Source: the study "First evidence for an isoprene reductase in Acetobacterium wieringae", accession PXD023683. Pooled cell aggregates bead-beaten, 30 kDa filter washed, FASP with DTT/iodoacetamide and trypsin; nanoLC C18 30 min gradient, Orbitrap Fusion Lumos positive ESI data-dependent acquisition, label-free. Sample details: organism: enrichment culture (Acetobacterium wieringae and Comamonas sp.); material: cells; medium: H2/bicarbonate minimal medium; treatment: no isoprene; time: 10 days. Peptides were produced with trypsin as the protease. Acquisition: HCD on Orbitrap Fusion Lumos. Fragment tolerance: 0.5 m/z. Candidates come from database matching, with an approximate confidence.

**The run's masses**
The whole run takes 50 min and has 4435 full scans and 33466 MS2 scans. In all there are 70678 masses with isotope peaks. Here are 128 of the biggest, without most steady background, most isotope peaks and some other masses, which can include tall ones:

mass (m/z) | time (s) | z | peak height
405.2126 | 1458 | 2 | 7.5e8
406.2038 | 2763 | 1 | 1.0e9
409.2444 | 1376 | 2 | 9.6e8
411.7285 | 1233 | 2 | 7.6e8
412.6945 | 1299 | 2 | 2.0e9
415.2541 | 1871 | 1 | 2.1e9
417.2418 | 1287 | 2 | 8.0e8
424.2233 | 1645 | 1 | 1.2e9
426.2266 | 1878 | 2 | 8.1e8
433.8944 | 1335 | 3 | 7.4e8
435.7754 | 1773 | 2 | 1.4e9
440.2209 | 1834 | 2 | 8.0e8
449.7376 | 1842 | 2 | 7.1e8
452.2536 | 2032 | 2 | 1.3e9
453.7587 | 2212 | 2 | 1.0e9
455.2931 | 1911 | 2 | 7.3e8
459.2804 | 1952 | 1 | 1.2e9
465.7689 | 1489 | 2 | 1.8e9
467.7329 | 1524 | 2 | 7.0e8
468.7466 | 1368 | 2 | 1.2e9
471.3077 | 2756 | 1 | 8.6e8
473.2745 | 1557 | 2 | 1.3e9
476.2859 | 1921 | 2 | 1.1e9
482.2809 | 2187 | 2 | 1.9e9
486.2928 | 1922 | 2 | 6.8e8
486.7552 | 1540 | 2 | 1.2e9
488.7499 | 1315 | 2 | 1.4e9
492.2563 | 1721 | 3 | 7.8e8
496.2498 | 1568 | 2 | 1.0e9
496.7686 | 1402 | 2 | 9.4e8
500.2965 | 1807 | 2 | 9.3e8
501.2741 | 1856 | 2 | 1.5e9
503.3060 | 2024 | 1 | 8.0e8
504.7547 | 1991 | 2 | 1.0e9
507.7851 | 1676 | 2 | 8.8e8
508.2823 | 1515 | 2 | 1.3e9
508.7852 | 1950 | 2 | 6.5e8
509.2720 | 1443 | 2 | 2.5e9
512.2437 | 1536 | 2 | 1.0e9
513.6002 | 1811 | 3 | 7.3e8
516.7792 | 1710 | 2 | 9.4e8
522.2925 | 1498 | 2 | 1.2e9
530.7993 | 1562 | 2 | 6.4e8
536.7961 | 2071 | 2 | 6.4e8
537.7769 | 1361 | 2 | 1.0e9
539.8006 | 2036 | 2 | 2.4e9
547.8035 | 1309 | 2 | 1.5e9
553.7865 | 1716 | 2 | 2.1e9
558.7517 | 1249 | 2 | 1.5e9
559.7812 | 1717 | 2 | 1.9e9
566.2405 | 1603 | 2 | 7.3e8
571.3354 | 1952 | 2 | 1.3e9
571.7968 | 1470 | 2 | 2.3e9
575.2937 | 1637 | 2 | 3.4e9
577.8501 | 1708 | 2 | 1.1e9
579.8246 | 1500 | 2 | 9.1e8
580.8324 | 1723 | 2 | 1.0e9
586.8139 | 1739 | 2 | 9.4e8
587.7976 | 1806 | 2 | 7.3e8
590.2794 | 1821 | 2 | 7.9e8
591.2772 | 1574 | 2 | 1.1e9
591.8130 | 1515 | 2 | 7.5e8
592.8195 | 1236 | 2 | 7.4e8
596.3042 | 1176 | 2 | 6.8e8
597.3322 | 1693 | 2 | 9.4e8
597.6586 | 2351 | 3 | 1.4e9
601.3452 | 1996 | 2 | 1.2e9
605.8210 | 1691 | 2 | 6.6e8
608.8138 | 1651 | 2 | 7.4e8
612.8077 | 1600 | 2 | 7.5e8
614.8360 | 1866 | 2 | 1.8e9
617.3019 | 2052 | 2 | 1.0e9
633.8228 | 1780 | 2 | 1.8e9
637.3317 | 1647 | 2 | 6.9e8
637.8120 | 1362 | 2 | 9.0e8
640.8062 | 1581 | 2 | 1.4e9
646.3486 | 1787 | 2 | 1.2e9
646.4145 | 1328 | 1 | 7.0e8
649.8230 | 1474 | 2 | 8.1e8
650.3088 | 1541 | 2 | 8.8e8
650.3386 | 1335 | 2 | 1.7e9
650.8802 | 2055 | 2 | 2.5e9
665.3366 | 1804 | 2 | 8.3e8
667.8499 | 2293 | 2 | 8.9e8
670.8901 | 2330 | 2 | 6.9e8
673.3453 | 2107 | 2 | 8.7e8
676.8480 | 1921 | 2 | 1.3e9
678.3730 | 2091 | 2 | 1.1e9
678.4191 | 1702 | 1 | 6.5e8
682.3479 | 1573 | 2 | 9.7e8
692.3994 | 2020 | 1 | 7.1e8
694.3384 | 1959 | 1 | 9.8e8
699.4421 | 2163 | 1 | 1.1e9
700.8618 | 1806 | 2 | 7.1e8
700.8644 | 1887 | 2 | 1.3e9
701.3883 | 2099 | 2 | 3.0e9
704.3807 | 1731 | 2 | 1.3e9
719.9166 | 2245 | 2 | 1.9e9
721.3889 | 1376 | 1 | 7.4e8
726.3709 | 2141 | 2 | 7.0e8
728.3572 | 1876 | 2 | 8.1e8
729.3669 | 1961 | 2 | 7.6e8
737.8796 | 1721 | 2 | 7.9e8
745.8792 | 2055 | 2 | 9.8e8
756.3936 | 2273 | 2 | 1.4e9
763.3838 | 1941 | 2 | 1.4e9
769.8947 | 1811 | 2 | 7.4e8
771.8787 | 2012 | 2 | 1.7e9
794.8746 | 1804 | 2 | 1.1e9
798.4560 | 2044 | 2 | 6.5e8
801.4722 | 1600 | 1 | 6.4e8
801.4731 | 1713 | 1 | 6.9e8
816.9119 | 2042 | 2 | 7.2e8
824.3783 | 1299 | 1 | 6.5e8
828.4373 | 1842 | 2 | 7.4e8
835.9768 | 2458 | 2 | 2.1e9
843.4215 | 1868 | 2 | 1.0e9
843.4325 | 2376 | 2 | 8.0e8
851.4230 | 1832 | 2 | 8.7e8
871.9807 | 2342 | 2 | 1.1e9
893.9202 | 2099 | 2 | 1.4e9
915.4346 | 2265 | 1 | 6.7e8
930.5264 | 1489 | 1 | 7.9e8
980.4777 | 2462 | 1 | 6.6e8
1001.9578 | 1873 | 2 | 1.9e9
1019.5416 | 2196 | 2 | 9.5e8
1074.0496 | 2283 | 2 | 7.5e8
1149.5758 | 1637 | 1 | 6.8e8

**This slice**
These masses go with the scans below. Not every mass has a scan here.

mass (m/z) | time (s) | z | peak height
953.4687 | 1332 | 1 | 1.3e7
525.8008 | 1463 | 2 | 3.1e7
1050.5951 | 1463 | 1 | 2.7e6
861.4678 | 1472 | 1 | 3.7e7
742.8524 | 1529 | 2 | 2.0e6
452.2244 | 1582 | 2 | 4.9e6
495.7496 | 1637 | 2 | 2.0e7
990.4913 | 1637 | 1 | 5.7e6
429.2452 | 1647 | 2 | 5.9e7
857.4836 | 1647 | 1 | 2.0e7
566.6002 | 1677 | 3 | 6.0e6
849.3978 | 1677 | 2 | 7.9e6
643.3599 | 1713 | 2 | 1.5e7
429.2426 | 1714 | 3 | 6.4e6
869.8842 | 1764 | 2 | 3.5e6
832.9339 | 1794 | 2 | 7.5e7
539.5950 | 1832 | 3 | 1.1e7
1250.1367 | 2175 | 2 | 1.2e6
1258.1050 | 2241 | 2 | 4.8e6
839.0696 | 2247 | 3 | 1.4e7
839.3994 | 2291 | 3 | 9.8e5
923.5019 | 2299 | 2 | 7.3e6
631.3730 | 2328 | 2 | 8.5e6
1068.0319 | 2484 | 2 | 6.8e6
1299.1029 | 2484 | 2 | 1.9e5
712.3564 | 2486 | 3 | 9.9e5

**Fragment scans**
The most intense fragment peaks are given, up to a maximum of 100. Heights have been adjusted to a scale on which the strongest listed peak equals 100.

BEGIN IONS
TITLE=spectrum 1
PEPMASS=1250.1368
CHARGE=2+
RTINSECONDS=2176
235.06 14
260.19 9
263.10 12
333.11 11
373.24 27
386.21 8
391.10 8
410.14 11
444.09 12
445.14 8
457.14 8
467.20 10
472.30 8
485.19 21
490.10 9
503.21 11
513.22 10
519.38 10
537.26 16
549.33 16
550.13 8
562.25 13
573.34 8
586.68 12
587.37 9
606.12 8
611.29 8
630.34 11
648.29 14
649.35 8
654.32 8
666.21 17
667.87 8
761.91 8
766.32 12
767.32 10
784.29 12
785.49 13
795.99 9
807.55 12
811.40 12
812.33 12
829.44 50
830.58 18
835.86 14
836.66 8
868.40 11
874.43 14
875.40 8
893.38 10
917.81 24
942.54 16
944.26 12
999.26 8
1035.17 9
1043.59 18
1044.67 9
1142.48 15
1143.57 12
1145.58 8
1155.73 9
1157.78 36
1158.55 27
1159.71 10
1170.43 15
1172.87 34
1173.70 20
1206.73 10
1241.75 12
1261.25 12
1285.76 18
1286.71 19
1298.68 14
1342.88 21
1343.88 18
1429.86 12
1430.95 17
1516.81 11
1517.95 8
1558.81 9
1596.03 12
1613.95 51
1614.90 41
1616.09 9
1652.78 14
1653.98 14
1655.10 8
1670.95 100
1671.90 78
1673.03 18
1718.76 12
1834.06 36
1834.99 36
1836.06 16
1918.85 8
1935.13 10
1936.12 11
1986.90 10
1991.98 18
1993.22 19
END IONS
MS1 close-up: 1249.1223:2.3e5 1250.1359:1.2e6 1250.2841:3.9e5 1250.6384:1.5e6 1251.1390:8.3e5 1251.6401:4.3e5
Possible peptides:
* VYSSAGTYGPSSGLETINQDVIIK - 0.99
Ion assignments: 260.19: y2, 373.24: y3, 472.30: y4, 587.37: y5, 942.54: y8, 1043.59: y9, 1172.87: y10, 1285.76: y11, 1342.88: y12, 1429.86: y13, 1516.81: y14, 1613.95: y15, 807.55: y15^2, 1670.95: y16, 1834.06: y17, 917.81: y17^2, 1935.13: y18, 1991.98: y19, 263.10: b2, 666.21: b7, 1157.78: b12, 1155.73: y10-NH3, 648.29: b7-H2O, 811.40: b8-H2O, 868.40: b9-H2O, 1652.78: b17-H2O, 235.06: a2, 537.26: a6, 829.44: b8 or y7, 1044.67: y9 isotope, 1173.70: y10 isotope, 1343.88: y12 isotope, 1517.95: y14 isotope, 1614.90: y15 isotope, 1671.90: y16 isotope, 1834.99: y17 isotope, 1936.12: y18 isotope

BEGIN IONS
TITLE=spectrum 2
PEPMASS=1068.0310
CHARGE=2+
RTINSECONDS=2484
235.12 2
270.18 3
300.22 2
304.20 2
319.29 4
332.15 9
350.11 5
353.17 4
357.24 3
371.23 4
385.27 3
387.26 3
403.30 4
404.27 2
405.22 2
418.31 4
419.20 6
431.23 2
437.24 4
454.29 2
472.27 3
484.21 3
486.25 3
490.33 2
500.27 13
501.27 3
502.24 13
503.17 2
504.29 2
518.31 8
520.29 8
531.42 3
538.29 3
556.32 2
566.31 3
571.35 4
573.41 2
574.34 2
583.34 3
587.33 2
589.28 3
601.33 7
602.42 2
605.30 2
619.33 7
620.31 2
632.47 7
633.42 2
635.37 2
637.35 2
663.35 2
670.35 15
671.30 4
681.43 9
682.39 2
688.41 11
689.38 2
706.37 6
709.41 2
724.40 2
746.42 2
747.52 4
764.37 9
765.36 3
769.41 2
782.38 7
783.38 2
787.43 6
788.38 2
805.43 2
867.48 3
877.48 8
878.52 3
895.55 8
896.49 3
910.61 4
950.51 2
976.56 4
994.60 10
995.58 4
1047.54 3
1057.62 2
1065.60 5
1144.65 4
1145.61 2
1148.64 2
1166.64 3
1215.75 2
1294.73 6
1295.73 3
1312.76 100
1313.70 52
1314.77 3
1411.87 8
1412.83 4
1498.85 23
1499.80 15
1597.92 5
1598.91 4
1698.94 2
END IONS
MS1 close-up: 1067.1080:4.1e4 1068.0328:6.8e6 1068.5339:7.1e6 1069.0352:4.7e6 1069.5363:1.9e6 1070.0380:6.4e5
Possible peptides:
* DSFSTVSVPASFYDTIVATK - 0.99
Ion assignments: 319.29: y3, 418.31: y4, 531.42: y5, 632.47: y6, 747.52: y7, 910.61: y8, 1057.62: y9, 1144.65: y10, 1215.75: y11, 1312.76: y12, 1411.87: y13, 1498.85: y14, 1597.92: y15, 350.11: b3, 437.24: b4, 538.29: b5, 637.35: b6, 724.40: b7, 1294.73: y12-H2O, 332.15: b3-H2O, 419.20: b4-H2O, 520.29: b5-H2O, 619.33: b6-H2O, 706.37: b7-H2O, 805.43: b8-H2O, 620.31: b6-H2O isotope, 633.42: y6 isotope, 1145.61: y10 isotope, 1313.70: y12 isotope, 1412.83: y13 isotope, 1499.80: y14 isotope, 1598.91: y15 isotope

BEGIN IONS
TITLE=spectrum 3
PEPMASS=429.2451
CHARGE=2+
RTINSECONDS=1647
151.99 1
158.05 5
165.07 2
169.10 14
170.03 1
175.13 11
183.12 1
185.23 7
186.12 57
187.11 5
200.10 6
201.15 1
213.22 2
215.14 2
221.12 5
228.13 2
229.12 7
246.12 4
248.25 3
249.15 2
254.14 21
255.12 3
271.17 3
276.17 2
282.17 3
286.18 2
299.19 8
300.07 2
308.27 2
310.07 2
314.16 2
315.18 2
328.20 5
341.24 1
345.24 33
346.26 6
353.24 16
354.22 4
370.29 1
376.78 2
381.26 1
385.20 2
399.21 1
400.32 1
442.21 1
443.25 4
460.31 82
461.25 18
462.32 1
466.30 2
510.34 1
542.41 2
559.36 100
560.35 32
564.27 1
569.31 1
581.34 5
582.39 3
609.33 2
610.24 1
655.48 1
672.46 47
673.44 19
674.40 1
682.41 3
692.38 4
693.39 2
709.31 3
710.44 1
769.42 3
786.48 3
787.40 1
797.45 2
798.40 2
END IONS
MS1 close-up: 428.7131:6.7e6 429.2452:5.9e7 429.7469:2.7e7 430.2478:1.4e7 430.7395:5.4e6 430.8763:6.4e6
Possible peptides:
* ANIVDVAR - 0.99
Ion assignments: 175.13: y1, 246.12: y2, 345.24: y3, 460.31: y4, 559.36: y5, 672.46: y6, 786.48: y7, 186.12: b2, 299.19: b3, 228.13: y2-H2O, 229.12: y2-NH3, 443.25: y4-NH3, 769.42: y7-NH3, 169.10: b2-NH3, 282.17: b3-NH3, 271.17: a3, 461.25: y4 isotope, 560.35: y5 isotope, 673.44: y6 isotope, 787.40: y7 isotope

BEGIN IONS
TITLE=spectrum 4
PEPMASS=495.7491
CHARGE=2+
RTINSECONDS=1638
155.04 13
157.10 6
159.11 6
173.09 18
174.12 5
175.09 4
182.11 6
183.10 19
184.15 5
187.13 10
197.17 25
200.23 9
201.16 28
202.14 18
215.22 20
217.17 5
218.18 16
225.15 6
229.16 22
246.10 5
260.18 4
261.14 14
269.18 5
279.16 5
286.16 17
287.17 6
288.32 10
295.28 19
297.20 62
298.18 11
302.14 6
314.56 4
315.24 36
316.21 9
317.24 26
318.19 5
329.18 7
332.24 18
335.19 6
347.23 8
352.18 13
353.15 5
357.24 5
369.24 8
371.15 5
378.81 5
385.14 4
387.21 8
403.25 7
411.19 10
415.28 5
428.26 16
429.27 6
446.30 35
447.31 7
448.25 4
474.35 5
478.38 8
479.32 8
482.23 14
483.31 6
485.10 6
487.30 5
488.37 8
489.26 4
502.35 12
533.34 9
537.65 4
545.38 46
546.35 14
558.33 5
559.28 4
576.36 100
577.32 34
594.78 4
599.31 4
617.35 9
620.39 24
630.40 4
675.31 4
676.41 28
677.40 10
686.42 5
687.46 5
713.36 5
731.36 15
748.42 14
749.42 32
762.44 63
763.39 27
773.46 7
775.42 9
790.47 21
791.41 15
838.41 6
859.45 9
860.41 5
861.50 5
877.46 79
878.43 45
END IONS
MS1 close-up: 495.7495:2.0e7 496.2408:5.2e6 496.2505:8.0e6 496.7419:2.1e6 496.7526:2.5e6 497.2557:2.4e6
Possible peptides:
* EANMVEGIK - 0.95
Ion assignments: 260.18: y2, 317.24: y3, 446.30: y4, 545.38: y5, 676.41: y6, 790.47: y7, 201.16: b2, 315.24: b3, 731.36: b7, 773.46: y7-NH3, 183.10: b2-H2O, 297.20: b3-H2O, 713.36: b7-H2O, 173.09: a2, 428.26: y4-H2O or b4-H2O, 447.31: y4 isotope, 546.35: y5 isotope, 677.40: y6 isotope

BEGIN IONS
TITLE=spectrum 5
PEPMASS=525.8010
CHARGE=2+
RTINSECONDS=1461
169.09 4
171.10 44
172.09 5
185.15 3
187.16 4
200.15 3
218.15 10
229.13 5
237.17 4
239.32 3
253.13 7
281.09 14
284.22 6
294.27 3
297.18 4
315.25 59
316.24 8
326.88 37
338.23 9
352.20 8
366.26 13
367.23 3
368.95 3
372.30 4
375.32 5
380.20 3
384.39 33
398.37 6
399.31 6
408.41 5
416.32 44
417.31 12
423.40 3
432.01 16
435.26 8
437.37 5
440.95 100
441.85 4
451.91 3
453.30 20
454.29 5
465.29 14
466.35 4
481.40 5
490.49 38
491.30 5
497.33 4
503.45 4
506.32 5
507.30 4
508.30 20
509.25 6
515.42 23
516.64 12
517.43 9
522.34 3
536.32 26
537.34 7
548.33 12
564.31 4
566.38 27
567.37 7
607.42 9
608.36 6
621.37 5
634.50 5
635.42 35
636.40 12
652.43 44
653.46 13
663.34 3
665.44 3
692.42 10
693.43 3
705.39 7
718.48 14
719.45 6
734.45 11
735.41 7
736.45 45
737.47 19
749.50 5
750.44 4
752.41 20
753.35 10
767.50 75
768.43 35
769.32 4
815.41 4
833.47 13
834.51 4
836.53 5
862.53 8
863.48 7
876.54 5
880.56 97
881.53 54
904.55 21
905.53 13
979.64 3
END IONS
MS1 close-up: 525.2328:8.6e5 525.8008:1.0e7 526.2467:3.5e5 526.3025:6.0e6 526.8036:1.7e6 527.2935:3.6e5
Possible peptides:
* AVIDHVTPAK - 0.99
Ion assignments: 218.15: y2, 315.25: y3, 416.32: y4, 515.42: y5, 652.43: y6, 326.88: y6^2, 767.50: y7, 384.39: y7^2, 880.56: y8, 440.95: y8^2, 979.64: y9, 490.49: y9^2, 171.10: b2, 284.22: b3, 536.32: b5, 635.42: b6, 736.45: b7, 833.47: b8, 904.55: b9, 200.15: y2-H2O, 398.37: y4-H2O, 497.33: y5-H2O, 634.50: y6-H2O, 749.50: y7-H2O, 862.53: y8-H2O, 718.48: b7-H2O, 815.41: b8-H2O, 508.30: a5, 607.42: a6, 876.54: a9, 417.31: y4 isotope, 537.34: b5 isotope, 636.40: b6 isotope, 653.46: y6 isotope, 719.45: b7-H2O isotope, 737.47: b7 isotope, 768.43: y7 isotope, 834.51: b8 isotope, 881.53: y8 isotope, 905.53: b9 isotope

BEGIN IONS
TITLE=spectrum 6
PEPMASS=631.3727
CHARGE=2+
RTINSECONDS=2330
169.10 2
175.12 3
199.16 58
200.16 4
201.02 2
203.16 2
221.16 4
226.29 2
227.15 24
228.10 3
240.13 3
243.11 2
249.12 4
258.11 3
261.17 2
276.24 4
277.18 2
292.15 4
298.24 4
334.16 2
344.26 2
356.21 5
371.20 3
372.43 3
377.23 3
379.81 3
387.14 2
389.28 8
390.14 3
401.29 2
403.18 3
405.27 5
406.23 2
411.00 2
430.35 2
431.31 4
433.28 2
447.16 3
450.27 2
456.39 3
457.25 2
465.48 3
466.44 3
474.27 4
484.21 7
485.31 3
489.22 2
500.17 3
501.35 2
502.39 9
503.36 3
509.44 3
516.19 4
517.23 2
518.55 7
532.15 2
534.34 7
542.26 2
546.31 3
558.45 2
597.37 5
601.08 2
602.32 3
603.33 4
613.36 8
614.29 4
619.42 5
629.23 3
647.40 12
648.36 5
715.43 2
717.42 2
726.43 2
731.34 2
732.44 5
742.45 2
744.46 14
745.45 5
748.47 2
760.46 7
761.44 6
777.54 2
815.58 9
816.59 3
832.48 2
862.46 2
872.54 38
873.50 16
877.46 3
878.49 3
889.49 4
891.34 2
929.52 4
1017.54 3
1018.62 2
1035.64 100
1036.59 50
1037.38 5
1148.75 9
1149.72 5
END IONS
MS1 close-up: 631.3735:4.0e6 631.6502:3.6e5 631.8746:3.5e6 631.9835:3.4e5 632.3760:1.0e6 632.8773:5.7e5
Possible peptides:
* IIYGALELIEK - 0.99
Ion assignments: 276.24: y2, 389.28: y3, 502.39: y4, 744.46: y6, 815.58: y7, 872.54: y8, 1035.64: y9, 1148.75: y10, 227.15: b2, 760.46: b7, 726.43: y6-H2O, 1017.54: y9-H2O, 742.45: b7-H2O, 199.16: a2, 732.44: a7, 503.36: y4 isotope, 745.45: y6 isotope, 816.59: y7 isotope, 1036.59: y9 isotope, 1149.72: y10 isotope

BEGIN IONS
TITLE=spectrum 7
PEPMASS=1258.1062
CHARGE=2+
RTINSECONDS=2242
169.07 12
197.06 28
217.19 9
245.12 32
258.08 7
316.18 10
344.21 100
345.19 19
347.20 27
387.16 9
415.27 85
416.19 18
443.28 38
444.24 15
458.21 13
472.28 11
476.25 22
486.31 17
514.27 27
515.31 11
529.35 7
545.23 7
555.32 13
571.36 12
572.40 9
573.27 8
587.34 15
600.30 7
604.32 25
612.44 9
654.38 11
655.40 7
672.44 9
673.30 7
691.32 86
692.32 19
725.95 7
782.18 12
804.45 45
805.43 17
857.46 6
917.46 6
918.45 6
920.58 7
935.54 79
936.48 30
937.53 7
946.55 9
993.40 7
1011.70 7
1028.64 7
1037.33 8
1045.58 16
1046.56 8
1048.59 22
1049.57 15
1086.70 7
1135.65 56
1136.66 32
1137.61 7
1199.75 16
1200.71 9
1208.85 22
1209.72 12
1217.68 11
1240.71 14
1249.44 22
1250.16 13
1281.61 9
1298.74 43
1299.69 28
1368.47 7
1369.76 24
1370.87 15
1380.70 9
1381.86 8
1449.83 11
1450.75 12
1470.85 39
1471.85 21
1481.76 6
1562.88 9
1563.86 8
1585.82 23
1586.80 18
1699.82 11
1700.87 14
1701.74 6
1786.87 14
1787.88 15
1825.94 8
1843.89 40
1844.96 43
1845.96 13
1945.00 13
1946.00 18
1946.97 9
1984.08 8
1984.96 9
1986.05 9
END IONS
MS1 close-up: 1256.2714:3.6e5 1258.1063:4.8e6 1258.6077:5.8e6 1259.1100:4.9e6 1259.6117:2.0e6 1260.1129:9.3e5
Possible peptides:
* VPFVAGTGSNDTAYSIMLSQEAEK - 0.99
Ion assignments: 347.20: y3, 476.25: y4, 604.32: y5, 691.32: y6, 804.45: y7, 935.54: y8, 1048.59: y9, 1135.65: y10, 1298.74: y11, 1369.76: y12, 1470.85: y13, 1585.82: y14, 1699.82: y15, 1786.87: y16, 1843.89: y17, 1945.00: y18, 1086.70: y21^2, 1208.85: y23^2, 197.06: b2, 344.21: b3, 443.28: b4, 514.27: b5, 571.36: b6, 672.44: b7, 1045.58: b11, 1217.68: b13, 1380.70: b14, 258.08: y2-H2O, 458.21: y4-H2O, 587.34: y5-NH3, 917.46: y8-H2O, 1281.61: y11-NH3, 654.38: b7-H2O, 1450.75: b15-NH3, 1562.88: b16-H2O, 169.07: a2, 316.18: a3, 415.27: a4, 486.31: a5, 1249.44: p-H2O^2, 444.24: b4 isotope, 515.31: b5 isotope, 692.32: y6 isotope, 805.43: y7 isotope, 936.48: y8 isotope, 1046.56: b11 isotope, 1049.57: y9 isotope, 1136.66: y10 isotope, 1299.69: y11 isotope, 1370.87: y12 isotope, 1381.86: b14 isotope, 1471.85: y13 isotope, 1586.80: y14 isotope, 1787.88: y16 isotope, 1844.96: y17 isotope, 1946.00: y18 isotope

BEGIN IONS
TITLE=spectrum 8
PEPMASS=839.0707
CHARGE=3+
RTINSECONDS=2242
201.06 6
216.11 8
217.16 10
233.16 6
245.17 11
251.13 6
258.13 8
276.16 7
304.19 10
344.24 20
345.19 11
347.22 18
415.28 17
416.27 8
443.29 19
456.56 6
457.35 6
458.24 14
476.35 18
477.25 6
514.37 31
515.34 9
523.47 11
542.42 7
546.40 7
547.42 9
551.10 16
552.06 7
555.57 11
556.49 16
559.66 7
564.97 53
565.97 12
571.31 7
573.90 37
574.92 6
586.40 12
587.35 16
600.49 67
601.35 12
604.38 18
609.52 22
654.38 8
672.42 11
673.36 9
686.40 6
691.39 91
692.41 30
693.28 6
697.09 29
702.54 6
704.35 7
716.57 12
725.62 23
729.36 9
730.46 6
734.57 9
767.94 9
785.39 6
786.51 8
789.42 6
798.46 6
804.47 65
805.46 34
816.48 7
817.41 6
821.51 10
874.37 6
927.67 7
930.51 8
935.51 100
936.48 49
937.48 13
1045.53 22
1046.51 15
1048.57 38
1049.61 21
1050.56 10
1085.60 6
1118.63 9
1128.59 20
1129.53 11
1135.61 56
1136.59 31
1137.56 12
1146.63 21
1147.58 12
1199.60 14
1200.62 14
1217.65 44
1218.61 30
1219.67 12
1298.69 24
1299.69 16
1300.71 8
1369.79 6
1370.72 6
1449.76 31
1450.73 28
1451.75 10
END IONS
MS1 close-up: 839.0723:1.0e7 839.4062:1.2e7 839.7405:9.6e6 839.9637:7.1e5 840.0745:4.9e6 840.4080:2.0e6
The same neutral mass as scan 7, in a different charge state and at about the same time. Shared peaks include that scan's y5, y6, y7, y8, y9, y10, y11 and y12.
Possible peptides:
* VPFVAGTGSNDTAYSIMLSQEAEK - 0.98
Ion assignments: 276.16: y2, 347.22: y3, 476.35: y4, 604.38: y5, 691.39: y6, 804.47: y7, 935.51: y8, 1048.57: y9, 1135.61: y10, 1298.69: y11, 1369.79: y12, 344.24: b3, 443.29: b4, 514.37: b5, 571.31: b6, 672.42: b7, 729.36: b8, 816.48: b9, 930.51: b10, 1045.53: b11, 1146.63: b12, 573.90: b12^2, 1217.65: b13, 609.52: b13^2, 734.57: b15^2, 258.13: y2-H2O, 458.24: y4-H2O, 587.35: y5-NH3, 786.51: y7-H2O, 1118.63: y10-NH3, 654.38: b7-H2O, 798.46: b9-H2O, 1128.59: b12-H2O, 564.97: b12-H2O^2, 600.49: b13-H2O^2, 1449.76: b15-H2O, 725.62: b15-H2O^2, 415.28: a4, 1199.60: b13-H2O or y23-H2O^2, 477.25: y4 isotope, 515.34: b5 isotope, 692.41: y6 isotope, 805.46: y7 isotope, 936.48: y8 isotope, 1046.51: b11 isotope, 1049.61: y9 isotope, 1129.53: b12-H2O isotope, 1136.59: y10 isotope, 1147.58: b12 isotope, 1218.61: b13 isotope, 1299.69: y11 isotope, 1370.72: y12 isotope, 1450.73: b15-H2O isotope

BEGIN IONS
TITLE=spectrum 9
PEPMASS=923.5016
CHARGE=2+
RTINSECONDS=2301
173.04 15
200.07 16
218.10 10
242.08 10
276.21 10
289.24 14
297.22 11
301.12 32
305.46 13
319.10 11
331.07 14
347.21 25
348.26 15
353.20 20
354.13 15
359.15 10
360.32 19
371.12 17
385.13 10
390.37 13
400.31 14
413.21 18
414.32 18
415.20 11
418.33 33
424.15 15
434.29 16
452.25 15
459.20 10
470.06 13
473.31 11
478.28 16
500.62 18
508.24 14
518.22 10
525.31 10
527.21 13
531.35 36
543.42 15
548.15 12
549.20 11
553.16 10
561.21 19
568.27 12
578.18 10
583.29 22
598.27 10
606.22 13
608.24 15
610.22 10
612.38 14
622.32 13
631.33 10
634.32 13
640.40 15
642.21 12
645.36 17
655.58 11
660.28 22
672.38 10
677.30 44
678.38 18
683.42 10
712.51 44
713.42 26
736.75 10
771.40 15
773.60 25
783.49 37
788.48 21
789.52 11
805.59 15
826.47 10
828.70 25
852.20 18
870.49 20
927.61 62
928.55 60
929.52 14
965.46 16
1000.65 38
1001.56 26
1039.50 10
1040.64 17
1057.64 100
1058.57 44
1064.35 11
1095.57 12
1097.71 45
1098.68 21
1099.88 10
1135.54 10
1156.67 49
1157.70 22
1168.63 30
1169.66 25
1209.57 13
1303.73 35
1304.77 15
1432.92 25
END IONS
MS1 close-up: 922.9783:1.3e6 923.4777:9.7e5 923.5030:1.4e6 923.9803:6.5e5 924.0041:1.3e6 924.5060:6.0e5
Possible peptides:
* TAQLEFVGPDGTVILTGK - 0.99
Ion assignments: 418.33: y4, 531.35: y5, 788.48: y8, 1000.65: y10, 1057.64: y11, 1156.67: y12, 1303.73: y13, 1432.92: y14, 773.60: y15^2, 173.04: b2, 301.12: b3, 414.32: b4, 543.42: b5, 400.31: y4-H2O, 525.31: b5-H2O, 672.38: b6-H2O, 771.40: b7-H2O, 1040.64: y11-NH3 or b10-H2O, 1001.56: y10 isotope, 1157.70: y12 isotope, 1304.77: y13 isotope

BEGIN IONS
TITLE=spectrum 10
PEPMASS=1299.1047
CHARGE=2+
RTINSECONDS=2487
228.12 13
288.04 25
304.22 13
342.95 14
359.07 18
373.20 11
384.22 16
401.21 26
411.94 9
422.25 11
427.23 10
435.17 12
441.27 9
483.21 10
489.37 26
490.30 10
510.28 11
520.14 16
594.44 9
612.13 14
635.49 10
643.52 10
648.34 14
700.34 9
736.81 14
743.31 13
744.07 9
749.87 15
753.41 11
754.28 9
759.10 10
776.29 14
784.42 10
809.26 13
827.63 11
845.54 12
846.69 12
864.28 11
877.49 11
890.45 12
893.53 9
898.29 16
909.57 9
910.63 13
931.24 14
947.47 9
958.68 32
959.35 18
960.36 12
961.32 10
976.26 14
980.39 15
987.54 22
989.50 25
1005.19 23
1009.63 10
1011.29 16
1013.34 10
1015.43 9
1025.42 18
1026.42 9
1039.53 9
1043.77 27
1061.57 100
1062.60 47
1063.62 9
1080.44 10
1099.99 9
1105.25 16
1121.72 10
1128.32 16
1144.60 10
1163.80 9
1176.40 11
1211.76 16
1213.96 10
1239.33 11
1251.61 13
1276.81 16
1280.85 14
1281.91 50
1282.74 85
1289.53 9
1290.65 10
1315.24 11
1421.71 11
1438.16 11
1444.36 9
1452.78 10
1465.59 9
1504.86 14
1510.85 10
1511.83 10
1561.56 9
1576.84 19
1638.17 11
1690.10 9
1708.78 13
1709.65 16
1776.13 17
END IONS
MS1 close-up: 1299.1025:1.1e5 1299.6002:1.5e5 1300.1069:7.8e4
Possible peptides:
* GVMIFPNMMGETLDPSTGDDGLTAK - 0.99
Ion assignments: 489.37: y5, 776.29: y8, 877.49: y9, 1061.57: y11, 1176.40: y12, 1289.53: y13, 1576.84: y16, 288.04: b3, 401.21: b4, 890.45: b8, 1421.71: b13, 947.47: y10-NH3, 373.20: a4, 490.30: y5 isotope, 1062.60: y11 isotope

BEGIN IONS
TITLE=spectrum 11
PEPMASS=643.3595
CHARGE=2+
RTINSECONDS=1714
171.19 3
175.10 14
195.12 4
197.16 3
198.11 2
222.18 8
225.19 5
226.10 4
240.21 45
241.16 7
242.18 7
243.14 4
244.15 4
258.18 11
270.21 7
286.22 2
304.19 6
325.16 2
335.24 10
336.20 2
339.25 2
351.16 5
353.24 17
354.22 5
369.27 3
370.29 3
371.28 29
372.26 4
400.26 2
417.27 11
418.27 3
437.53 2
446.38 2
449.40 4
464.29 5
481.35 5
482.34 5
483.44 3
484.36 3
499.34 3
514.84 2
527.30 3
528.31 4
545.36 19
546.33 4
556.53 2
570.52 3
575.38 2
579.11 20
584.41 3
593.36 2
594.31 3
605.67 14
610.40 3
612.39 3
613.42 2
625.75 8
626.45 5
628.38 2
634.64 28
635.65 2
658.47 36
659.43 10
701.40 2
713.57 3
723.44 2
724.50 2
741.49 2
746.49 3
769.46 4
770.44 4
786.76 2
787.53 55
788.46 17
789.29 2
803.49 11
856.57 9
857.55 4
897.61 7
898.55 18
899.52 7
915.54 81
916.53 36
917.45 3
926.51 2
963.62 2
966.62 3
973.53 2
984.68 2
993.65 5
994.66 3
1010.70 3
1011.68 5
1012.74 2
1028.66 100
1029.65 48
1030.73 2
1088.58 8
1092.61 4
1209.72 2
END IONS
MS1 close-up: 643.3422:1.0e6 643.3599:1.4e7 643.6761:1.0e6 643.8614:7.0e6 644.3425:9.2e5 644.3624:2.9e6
Possible peptides:
* EKLQELQLER - 0.99
Ion assignments: 175.10: y1, 304.19: y2, 417.27: y3, 545.36: y4, 658.47: y5, 787.53: y6, 915.54: y7, 1028.66: y8, 514.84: y8^2, 579.11: y9^2, 258.18: b2, 371.28: b3, 499.34: b4, 628.38: b5, 741.49: b6, 286.22: y2-H2O, 400.26: y3-NH3, 527.30: y4-H2O, 528.31: y4-NH3, 769.46: y6-H2O, 897.61: y7-H2O, 898.55: y7-NH3, 1010.70: y8-H2O, 1011.68: y8-NH3, 240.21: b2-H2O, 353.24: b3-H2O, 481.35: b4-H2O, 610.40: b5-H2O, 723.44: b6-H2O, 634.64: p-H2O^2, 372.26: b3 isotope, 418.27: y3 isotope, 546.33: y4 isotope, 659.43: y5 isotope, 788.46: y6 isotope, 899.52: y7-NH3 isotope, 916.53: y7 isotope, 1012.74: y8-NH3 isotope, 1029.65: y8 isotope

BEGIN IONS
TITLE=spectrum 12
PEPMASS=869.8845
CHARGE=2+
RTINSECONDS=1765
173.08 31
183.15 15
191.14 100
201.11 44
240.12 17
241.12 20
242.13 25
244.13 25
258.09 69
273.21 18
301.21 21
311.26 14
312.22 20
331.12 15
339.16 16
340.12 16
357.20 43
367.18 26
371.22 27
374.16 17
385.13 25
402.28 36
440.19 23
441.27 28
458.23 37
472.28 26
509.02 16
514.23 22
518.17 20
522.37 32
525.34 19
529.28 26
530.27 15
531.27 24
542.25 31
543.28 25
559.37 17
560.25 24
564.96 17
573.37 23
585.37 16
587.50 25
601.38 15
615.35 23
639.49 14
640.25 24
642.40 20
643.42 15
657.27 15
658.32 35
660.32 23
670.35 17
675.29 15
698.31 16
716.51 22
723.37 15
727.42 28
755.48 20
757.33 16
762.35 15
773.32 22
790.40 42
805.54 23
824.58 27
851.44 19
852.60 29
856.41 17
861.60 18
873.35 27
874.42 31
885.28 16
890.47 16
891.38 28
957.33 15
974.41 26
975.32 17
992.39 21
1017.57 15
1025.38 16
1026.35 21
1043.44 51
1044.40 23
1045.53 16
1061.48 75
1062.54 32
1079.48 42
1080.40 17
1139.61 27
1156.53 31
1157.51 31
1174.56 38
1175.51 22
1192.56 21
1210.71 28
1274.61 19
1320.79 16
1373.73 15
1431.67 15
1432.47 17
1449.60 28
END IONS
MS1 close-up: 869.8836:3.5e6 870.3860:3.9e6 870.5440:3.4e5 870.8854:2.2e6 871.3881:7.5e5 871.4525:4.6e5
Possible peptides:
* ASNEGTDSETSIQEVTA - 0.99
Ion assignments: 191.14: y2, 660.32: y6, 273.21: b3, 402.28: b4, 560.25: b6, 675.29: b7, 762.35: b8, 891.38: b9, 992.39: b10, 1079.48: b11, 1192.56: b12, 1449.60: b14, 529.28: y5-H2O, 642.40: y6-H2O, 385.13: b4-NH3, 441.27: b5-H2O, 542.25: b6-H2O, 657.27: b7-H2O, 658.32: b7-NH3, 873.35: b9-H2O, 974.41: b10-H2O, 1061.48: b11-H2O, 1174.56: b12-H2O, 1431.67: b14-H2O, 374.16: a4, 975.32: b10-H2O isotope, 1062.54: b11-H2O isotope, 1080.40: b11 isotope

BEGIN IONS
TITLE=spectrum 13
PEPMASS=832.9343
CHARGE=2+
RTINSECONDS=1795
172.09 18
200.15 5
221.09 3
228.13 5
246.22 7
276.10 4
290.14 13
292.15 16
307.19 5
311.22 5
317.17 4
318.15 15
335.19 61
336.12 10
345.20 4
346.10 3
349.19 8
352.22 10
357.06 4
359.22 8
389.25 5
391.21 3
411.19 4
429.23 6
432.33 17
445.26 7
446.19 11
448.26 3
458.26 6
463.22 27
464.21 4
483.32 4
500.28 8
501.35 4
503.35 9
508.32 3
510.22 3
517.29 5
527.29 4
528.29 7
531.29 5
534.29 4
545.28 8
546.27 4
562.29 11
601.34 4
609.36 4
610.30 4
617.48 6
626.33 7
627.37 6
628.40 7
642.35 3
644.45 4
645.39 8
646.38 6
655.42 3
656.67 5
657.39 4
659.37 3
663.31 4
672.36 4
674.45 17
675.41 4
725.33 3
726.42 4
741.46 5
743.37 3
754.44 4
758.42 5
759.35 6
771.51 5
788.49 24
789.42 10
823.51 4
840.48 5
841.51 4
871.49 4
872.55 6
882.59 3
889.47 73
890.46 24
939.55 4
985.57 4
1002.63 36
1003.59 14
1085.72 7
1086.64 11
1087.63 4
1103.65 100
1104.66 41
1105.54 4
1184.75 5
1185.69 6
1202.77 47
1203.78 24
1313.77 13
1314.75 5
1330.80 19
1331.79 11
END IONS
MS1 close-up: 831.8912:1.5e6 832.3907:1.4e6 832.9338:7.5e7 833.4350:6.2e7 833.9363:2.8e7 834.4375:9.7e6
Possible peptides:
* NGYQVTITNGNASVVK - 0.99
Ion assignments: 246.22: y2, 345.20: y3, 432.33: y4, 503.35: y5, 617.48: y6, 674.45: y7, 788.49: y8, 889.47: y9, 1002.63: y10, 1103.65: y11, 1202.77: y12, 1330.80: y13, 172.09: b2, 335.19: b3, 463.22: b4, 562.29: b5, 663.31: b6, 771.51: y8-NH3, 871.49: y9-H2O, 872.55: y9-NH3, 985.57: y10-NH3, 1085.72: y11-H2O, 1086.64: y11-NH3, 1184.75: y12-H2O, 1185.69: y12-NH3, 1313.77: y13-NH3, 317.17: b3-H2O, 318.15: b3-NH3, 446.19: b4-NH3, 545.28: b5-NH3, 645.39: b6-H2O, 758.42: b7-H2O, 759.35: b7-NH3, 307.19: a3, 534.29: a5, 464.21: b4 isotope, 675.41: y7 isotope, 789.42: y8 isotope, 890.46: y9 isotope, 1003.59: y10 isotope, 1087.63: y11-NH3 isotope, 1104.66: y11 isotope, 1203.78: y12 isotope, 1314.75: y13-NH3 isotope, 1331.79: y13 isotope

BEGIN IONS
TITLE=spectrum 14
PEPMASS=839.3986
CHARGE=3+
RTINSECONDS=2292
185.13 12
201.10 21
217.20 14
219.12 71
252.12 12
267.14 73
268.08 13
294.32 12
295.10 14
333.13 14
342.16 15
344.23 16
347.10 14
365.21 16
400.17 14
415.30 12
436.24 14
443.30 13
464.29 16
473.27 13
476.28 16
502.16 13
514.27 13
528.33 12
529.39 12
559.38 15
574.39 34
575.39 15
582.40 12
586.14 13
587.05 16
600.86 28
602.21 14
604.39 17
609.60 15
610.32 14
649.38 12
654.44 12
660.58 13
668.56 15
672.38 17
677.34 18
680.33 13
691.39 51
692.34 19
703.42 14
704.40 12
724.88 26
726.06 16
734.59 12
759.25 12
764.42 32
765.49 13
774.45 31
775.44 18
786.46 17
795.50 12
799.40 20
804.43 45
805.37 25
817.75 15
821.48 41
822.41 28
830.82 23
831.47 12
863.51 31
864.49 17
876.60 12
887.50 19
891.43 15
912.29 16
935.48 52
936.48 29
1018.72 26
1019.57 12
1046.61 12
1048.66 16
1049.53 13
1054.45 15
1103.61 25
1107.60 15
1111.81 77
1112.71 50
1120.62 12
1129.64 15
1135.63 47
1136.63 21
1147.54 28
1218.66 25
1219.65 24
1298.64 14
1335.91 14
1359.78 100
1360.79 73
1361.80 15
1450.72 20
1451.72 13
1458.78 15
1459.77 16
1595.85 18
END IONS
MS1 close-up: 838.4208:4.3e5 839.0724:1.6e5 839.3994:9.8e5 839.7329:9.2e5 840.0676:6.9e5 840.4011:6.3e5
Compared with scan 7, the neutral mass is about 0.98 Da heavier. Shared peaks include scan 7's y4, y5, y6, y7, y8, y9, y10 and y11.
Possible peptides:
* VPFVAGTGSN[Deamidated]DTAYSIMLSQEAEK - 0.90
Ion assignments: 347.10: y3, 476.28: y4, 604.39: y5, 691.39: y6, 804.43: y7, 935.48: y8, 1048.66: y9, 1135.63: y10, 1298.64: y11, 344.23: b3, 443.30: b4, 514.27: b5, 672.38: b7, 1046.61: b11, 1147.54: b12, 574.39: b12^2, 1218.66: b13, 786.46: y7-H2O, 654.44: b7-H2O, 600.86: b13-H2O^2, 1450.72: b15-H2O, 415.30: a4, 692.34: y6 isotope, 805.37: y7 isotope, 936.48: y8 isotope, 1049.53: y9 isotope, 1136.63: y10 isotope, 1219.65: b13 isotope, 1451.72: b15-H2O isotope

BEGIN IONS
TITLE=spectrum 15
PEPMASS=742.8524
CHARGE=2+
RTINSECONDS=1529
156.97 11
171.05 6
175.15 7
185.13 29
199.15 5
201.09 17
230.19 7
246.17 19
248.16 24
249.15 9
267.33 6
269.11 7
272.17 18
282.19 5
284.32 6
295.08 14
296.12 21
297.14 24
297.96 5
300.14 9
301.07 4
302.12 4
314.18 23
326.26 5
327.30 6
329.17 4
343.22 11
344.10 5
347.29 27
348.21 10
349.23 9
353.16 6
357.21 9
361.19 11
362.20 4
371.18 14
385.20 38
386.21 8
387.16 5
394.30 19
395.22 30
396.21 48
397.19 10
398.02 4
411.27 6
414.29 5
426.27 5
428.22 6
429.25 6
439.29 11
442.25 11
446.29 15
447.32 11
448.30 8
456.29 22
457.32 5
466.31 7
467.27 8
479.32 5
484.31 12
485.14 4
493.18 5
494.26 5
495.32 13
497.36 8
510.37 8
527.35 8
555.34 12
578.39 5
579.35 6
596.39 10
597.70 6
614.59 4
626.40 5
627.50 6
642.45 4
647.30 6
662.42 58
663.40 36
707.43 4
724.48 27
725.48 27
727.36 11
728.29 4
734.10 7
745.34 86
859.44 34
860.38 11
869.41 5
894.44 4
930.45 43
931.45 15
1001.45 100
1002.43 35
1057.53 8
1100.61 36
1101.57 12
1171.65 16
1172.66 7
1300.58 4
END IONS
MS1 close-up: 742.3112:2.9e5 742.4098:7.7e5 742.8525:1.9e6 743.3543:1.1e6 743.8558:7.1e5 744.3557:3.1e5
Possible peptides:
* LAEAVAADPGNDDAR - 0.99
Ion assignments: 175.15: y1, 246.17: y2, 361.19: y3, 647.30: y6, 859.44: y8, 930.45: y9, 1001.45: y10, 1100.61: y11, 1171.65: y12, 1300.58: y13, 185.13: b2, 314.18: b3, 385.20: b4, 484.31: b5, 555.34: b6, 626.40: b7, 343.22: y3-H2O, 727.36: y7-NH3, 296.12: b3-H2O, 466.31: b5-H2O, 357.21: a4, 456.29: a5, 527.35: a6, 386.21: b4 isotope, 485.14: b5 isotope, 728.29: y7-NH3 isotope, 860.38: y8 isotope, 931.45: y9 isotope, 1002.43: y10 isotope, 1101.57: y11 isotope, 1172.66: y12 isotope

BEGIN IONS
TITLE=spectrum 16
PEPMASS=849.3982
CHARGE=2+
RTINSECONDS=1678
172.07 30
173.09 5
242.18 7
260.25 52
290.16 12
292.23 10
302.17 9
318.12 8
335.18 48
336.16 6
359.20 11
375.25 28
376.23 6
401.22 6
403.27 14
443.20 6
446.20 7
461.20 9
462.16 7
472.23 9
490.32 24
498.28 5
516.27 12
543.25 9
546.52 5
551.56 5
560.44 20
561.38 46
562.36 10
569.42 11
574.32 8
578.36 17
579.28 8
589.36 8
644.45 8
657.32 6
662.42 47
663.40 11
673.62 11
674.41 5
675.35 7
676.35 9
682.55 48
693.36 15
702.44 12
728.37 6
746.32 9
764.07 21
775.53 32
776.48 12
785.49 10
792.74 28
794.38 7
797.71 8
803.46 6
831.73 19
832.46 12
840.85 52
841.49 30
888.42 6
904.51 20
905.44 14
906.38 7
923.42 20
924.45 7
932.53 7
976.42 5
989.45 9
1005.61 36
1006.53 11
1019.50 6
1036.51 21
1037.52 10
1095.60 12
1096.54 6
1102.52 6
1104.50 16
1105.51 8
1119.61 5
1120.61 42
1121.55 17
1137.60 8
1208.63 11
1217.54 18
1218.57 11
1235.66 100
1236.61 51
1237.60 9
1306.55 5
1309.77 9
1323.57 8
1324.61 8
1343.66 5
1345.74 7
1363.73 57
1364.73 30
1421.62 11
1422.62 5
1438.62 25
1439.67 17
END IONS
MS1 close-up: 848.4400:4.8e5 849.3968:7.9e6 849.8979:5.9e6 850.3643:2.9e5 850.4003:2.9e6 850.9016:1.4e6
Possible peptides:
* NGYKDDTELTADDLK - 0.99
Ion assignments: 260.25: y2, 375.25: y3, 490.32: y4, 561.38: y5, 662.42: y6, 775.53: y7, 904.51: y8, 1005.61: y9, 1120.61: y10, 1235.66: y11, 1363.73: y12, 682.55: y12^2, 764.07: y13^2, 172.07: b2, 335.18: b3, 578.36: b5, 693.36: b6, 794.38: b7, 923.42: b8, 1036.51: b9, 1137.60: b10, 569.42: b10^2, 1208.63: b11, 1323.57: b12, 1438.62: b13, 242.18: y2-H2O, 644.45: y6-H2O, 1102.52: y10-H2O, 1345.74: y12-H2O, 318.12: b3-NH3, 446.20: b4-NH3, 675.35: b6-H2O, 676.35: b6-NH3, 1019.50: b9-NH3, 1119.61: b10-H2O, 1306.55: b12-NH3, 1421.62: b13-NH3, 840.85: p-H2O^2, 376.23: y3 isotope, 562.36: y5 isotope, 579.28: b5 isotope, 663.40: y6 isotope, 776.48: y7 isotope, 924.45: b8 isotope, 1006.53: y9 isotope, 1037.52: b9 isotope, 1121.55: y10 isotope, 1236.61: y11 isotope, 1324.61: b12 isotope, 1364.73: y12 isotope, 1422.62: b13-NH3 isotope, 1439.67: b13 isotope

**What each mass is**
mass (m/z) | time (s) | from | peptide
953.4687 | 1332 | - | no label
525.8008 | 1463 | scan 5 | AVIDHVTPAK
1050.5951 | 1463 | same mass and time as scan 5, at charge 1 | AVIDHVTPAK
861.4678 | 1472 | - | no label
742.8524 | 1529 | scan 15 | LAEAVAADPGNDDAR
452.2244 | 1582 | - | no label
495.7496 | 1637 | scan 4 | EANMVEGIK
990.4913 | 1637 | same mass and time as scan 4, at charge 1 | EANMVEGIK
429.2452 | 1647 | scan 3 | ANIVDVAR
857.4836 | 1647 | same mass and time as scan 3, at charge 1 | ANIVDVAR
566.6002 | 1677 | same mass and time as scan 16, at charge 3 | NGYKDDTELTADDLK
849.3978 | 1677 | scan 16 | NGYKDDTELTADDLK
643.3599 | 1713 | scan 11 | EKLQELQLER
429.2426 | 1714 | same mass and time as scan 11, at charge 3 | EKLQELQLER
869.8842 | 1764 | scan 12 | ASNEGTDSETSIQEVTA
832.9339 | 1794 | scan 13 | NGYQVTITNGNASVVK
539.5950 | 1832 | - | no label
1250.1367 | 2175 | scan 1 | VYSSAGTYGPSSGLETINQDVIIK
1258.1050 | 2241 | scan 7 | VPFVAGTGSNDTAYSIMLSQEAEK
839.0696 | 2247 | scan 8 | VPFVAGTGSNDTAYSIMLSQEAEK
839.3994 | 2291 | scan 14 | VPFVAGTGSN[Deamidated]DTAYSIMLSQEAEK
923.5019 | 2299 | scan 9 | TAQLEFVGPDGTVILTGK
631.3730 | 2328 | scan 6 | IIYGALELIEK
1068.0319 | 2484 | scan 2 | DSFSTVSVPASFYDTIVATK
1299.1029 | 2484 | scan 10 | GVMIFPNMMGETLDPSTGDDGLTAK
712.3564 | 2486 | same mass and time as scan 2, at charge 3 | DSFSTVSVPASFYDTIVATK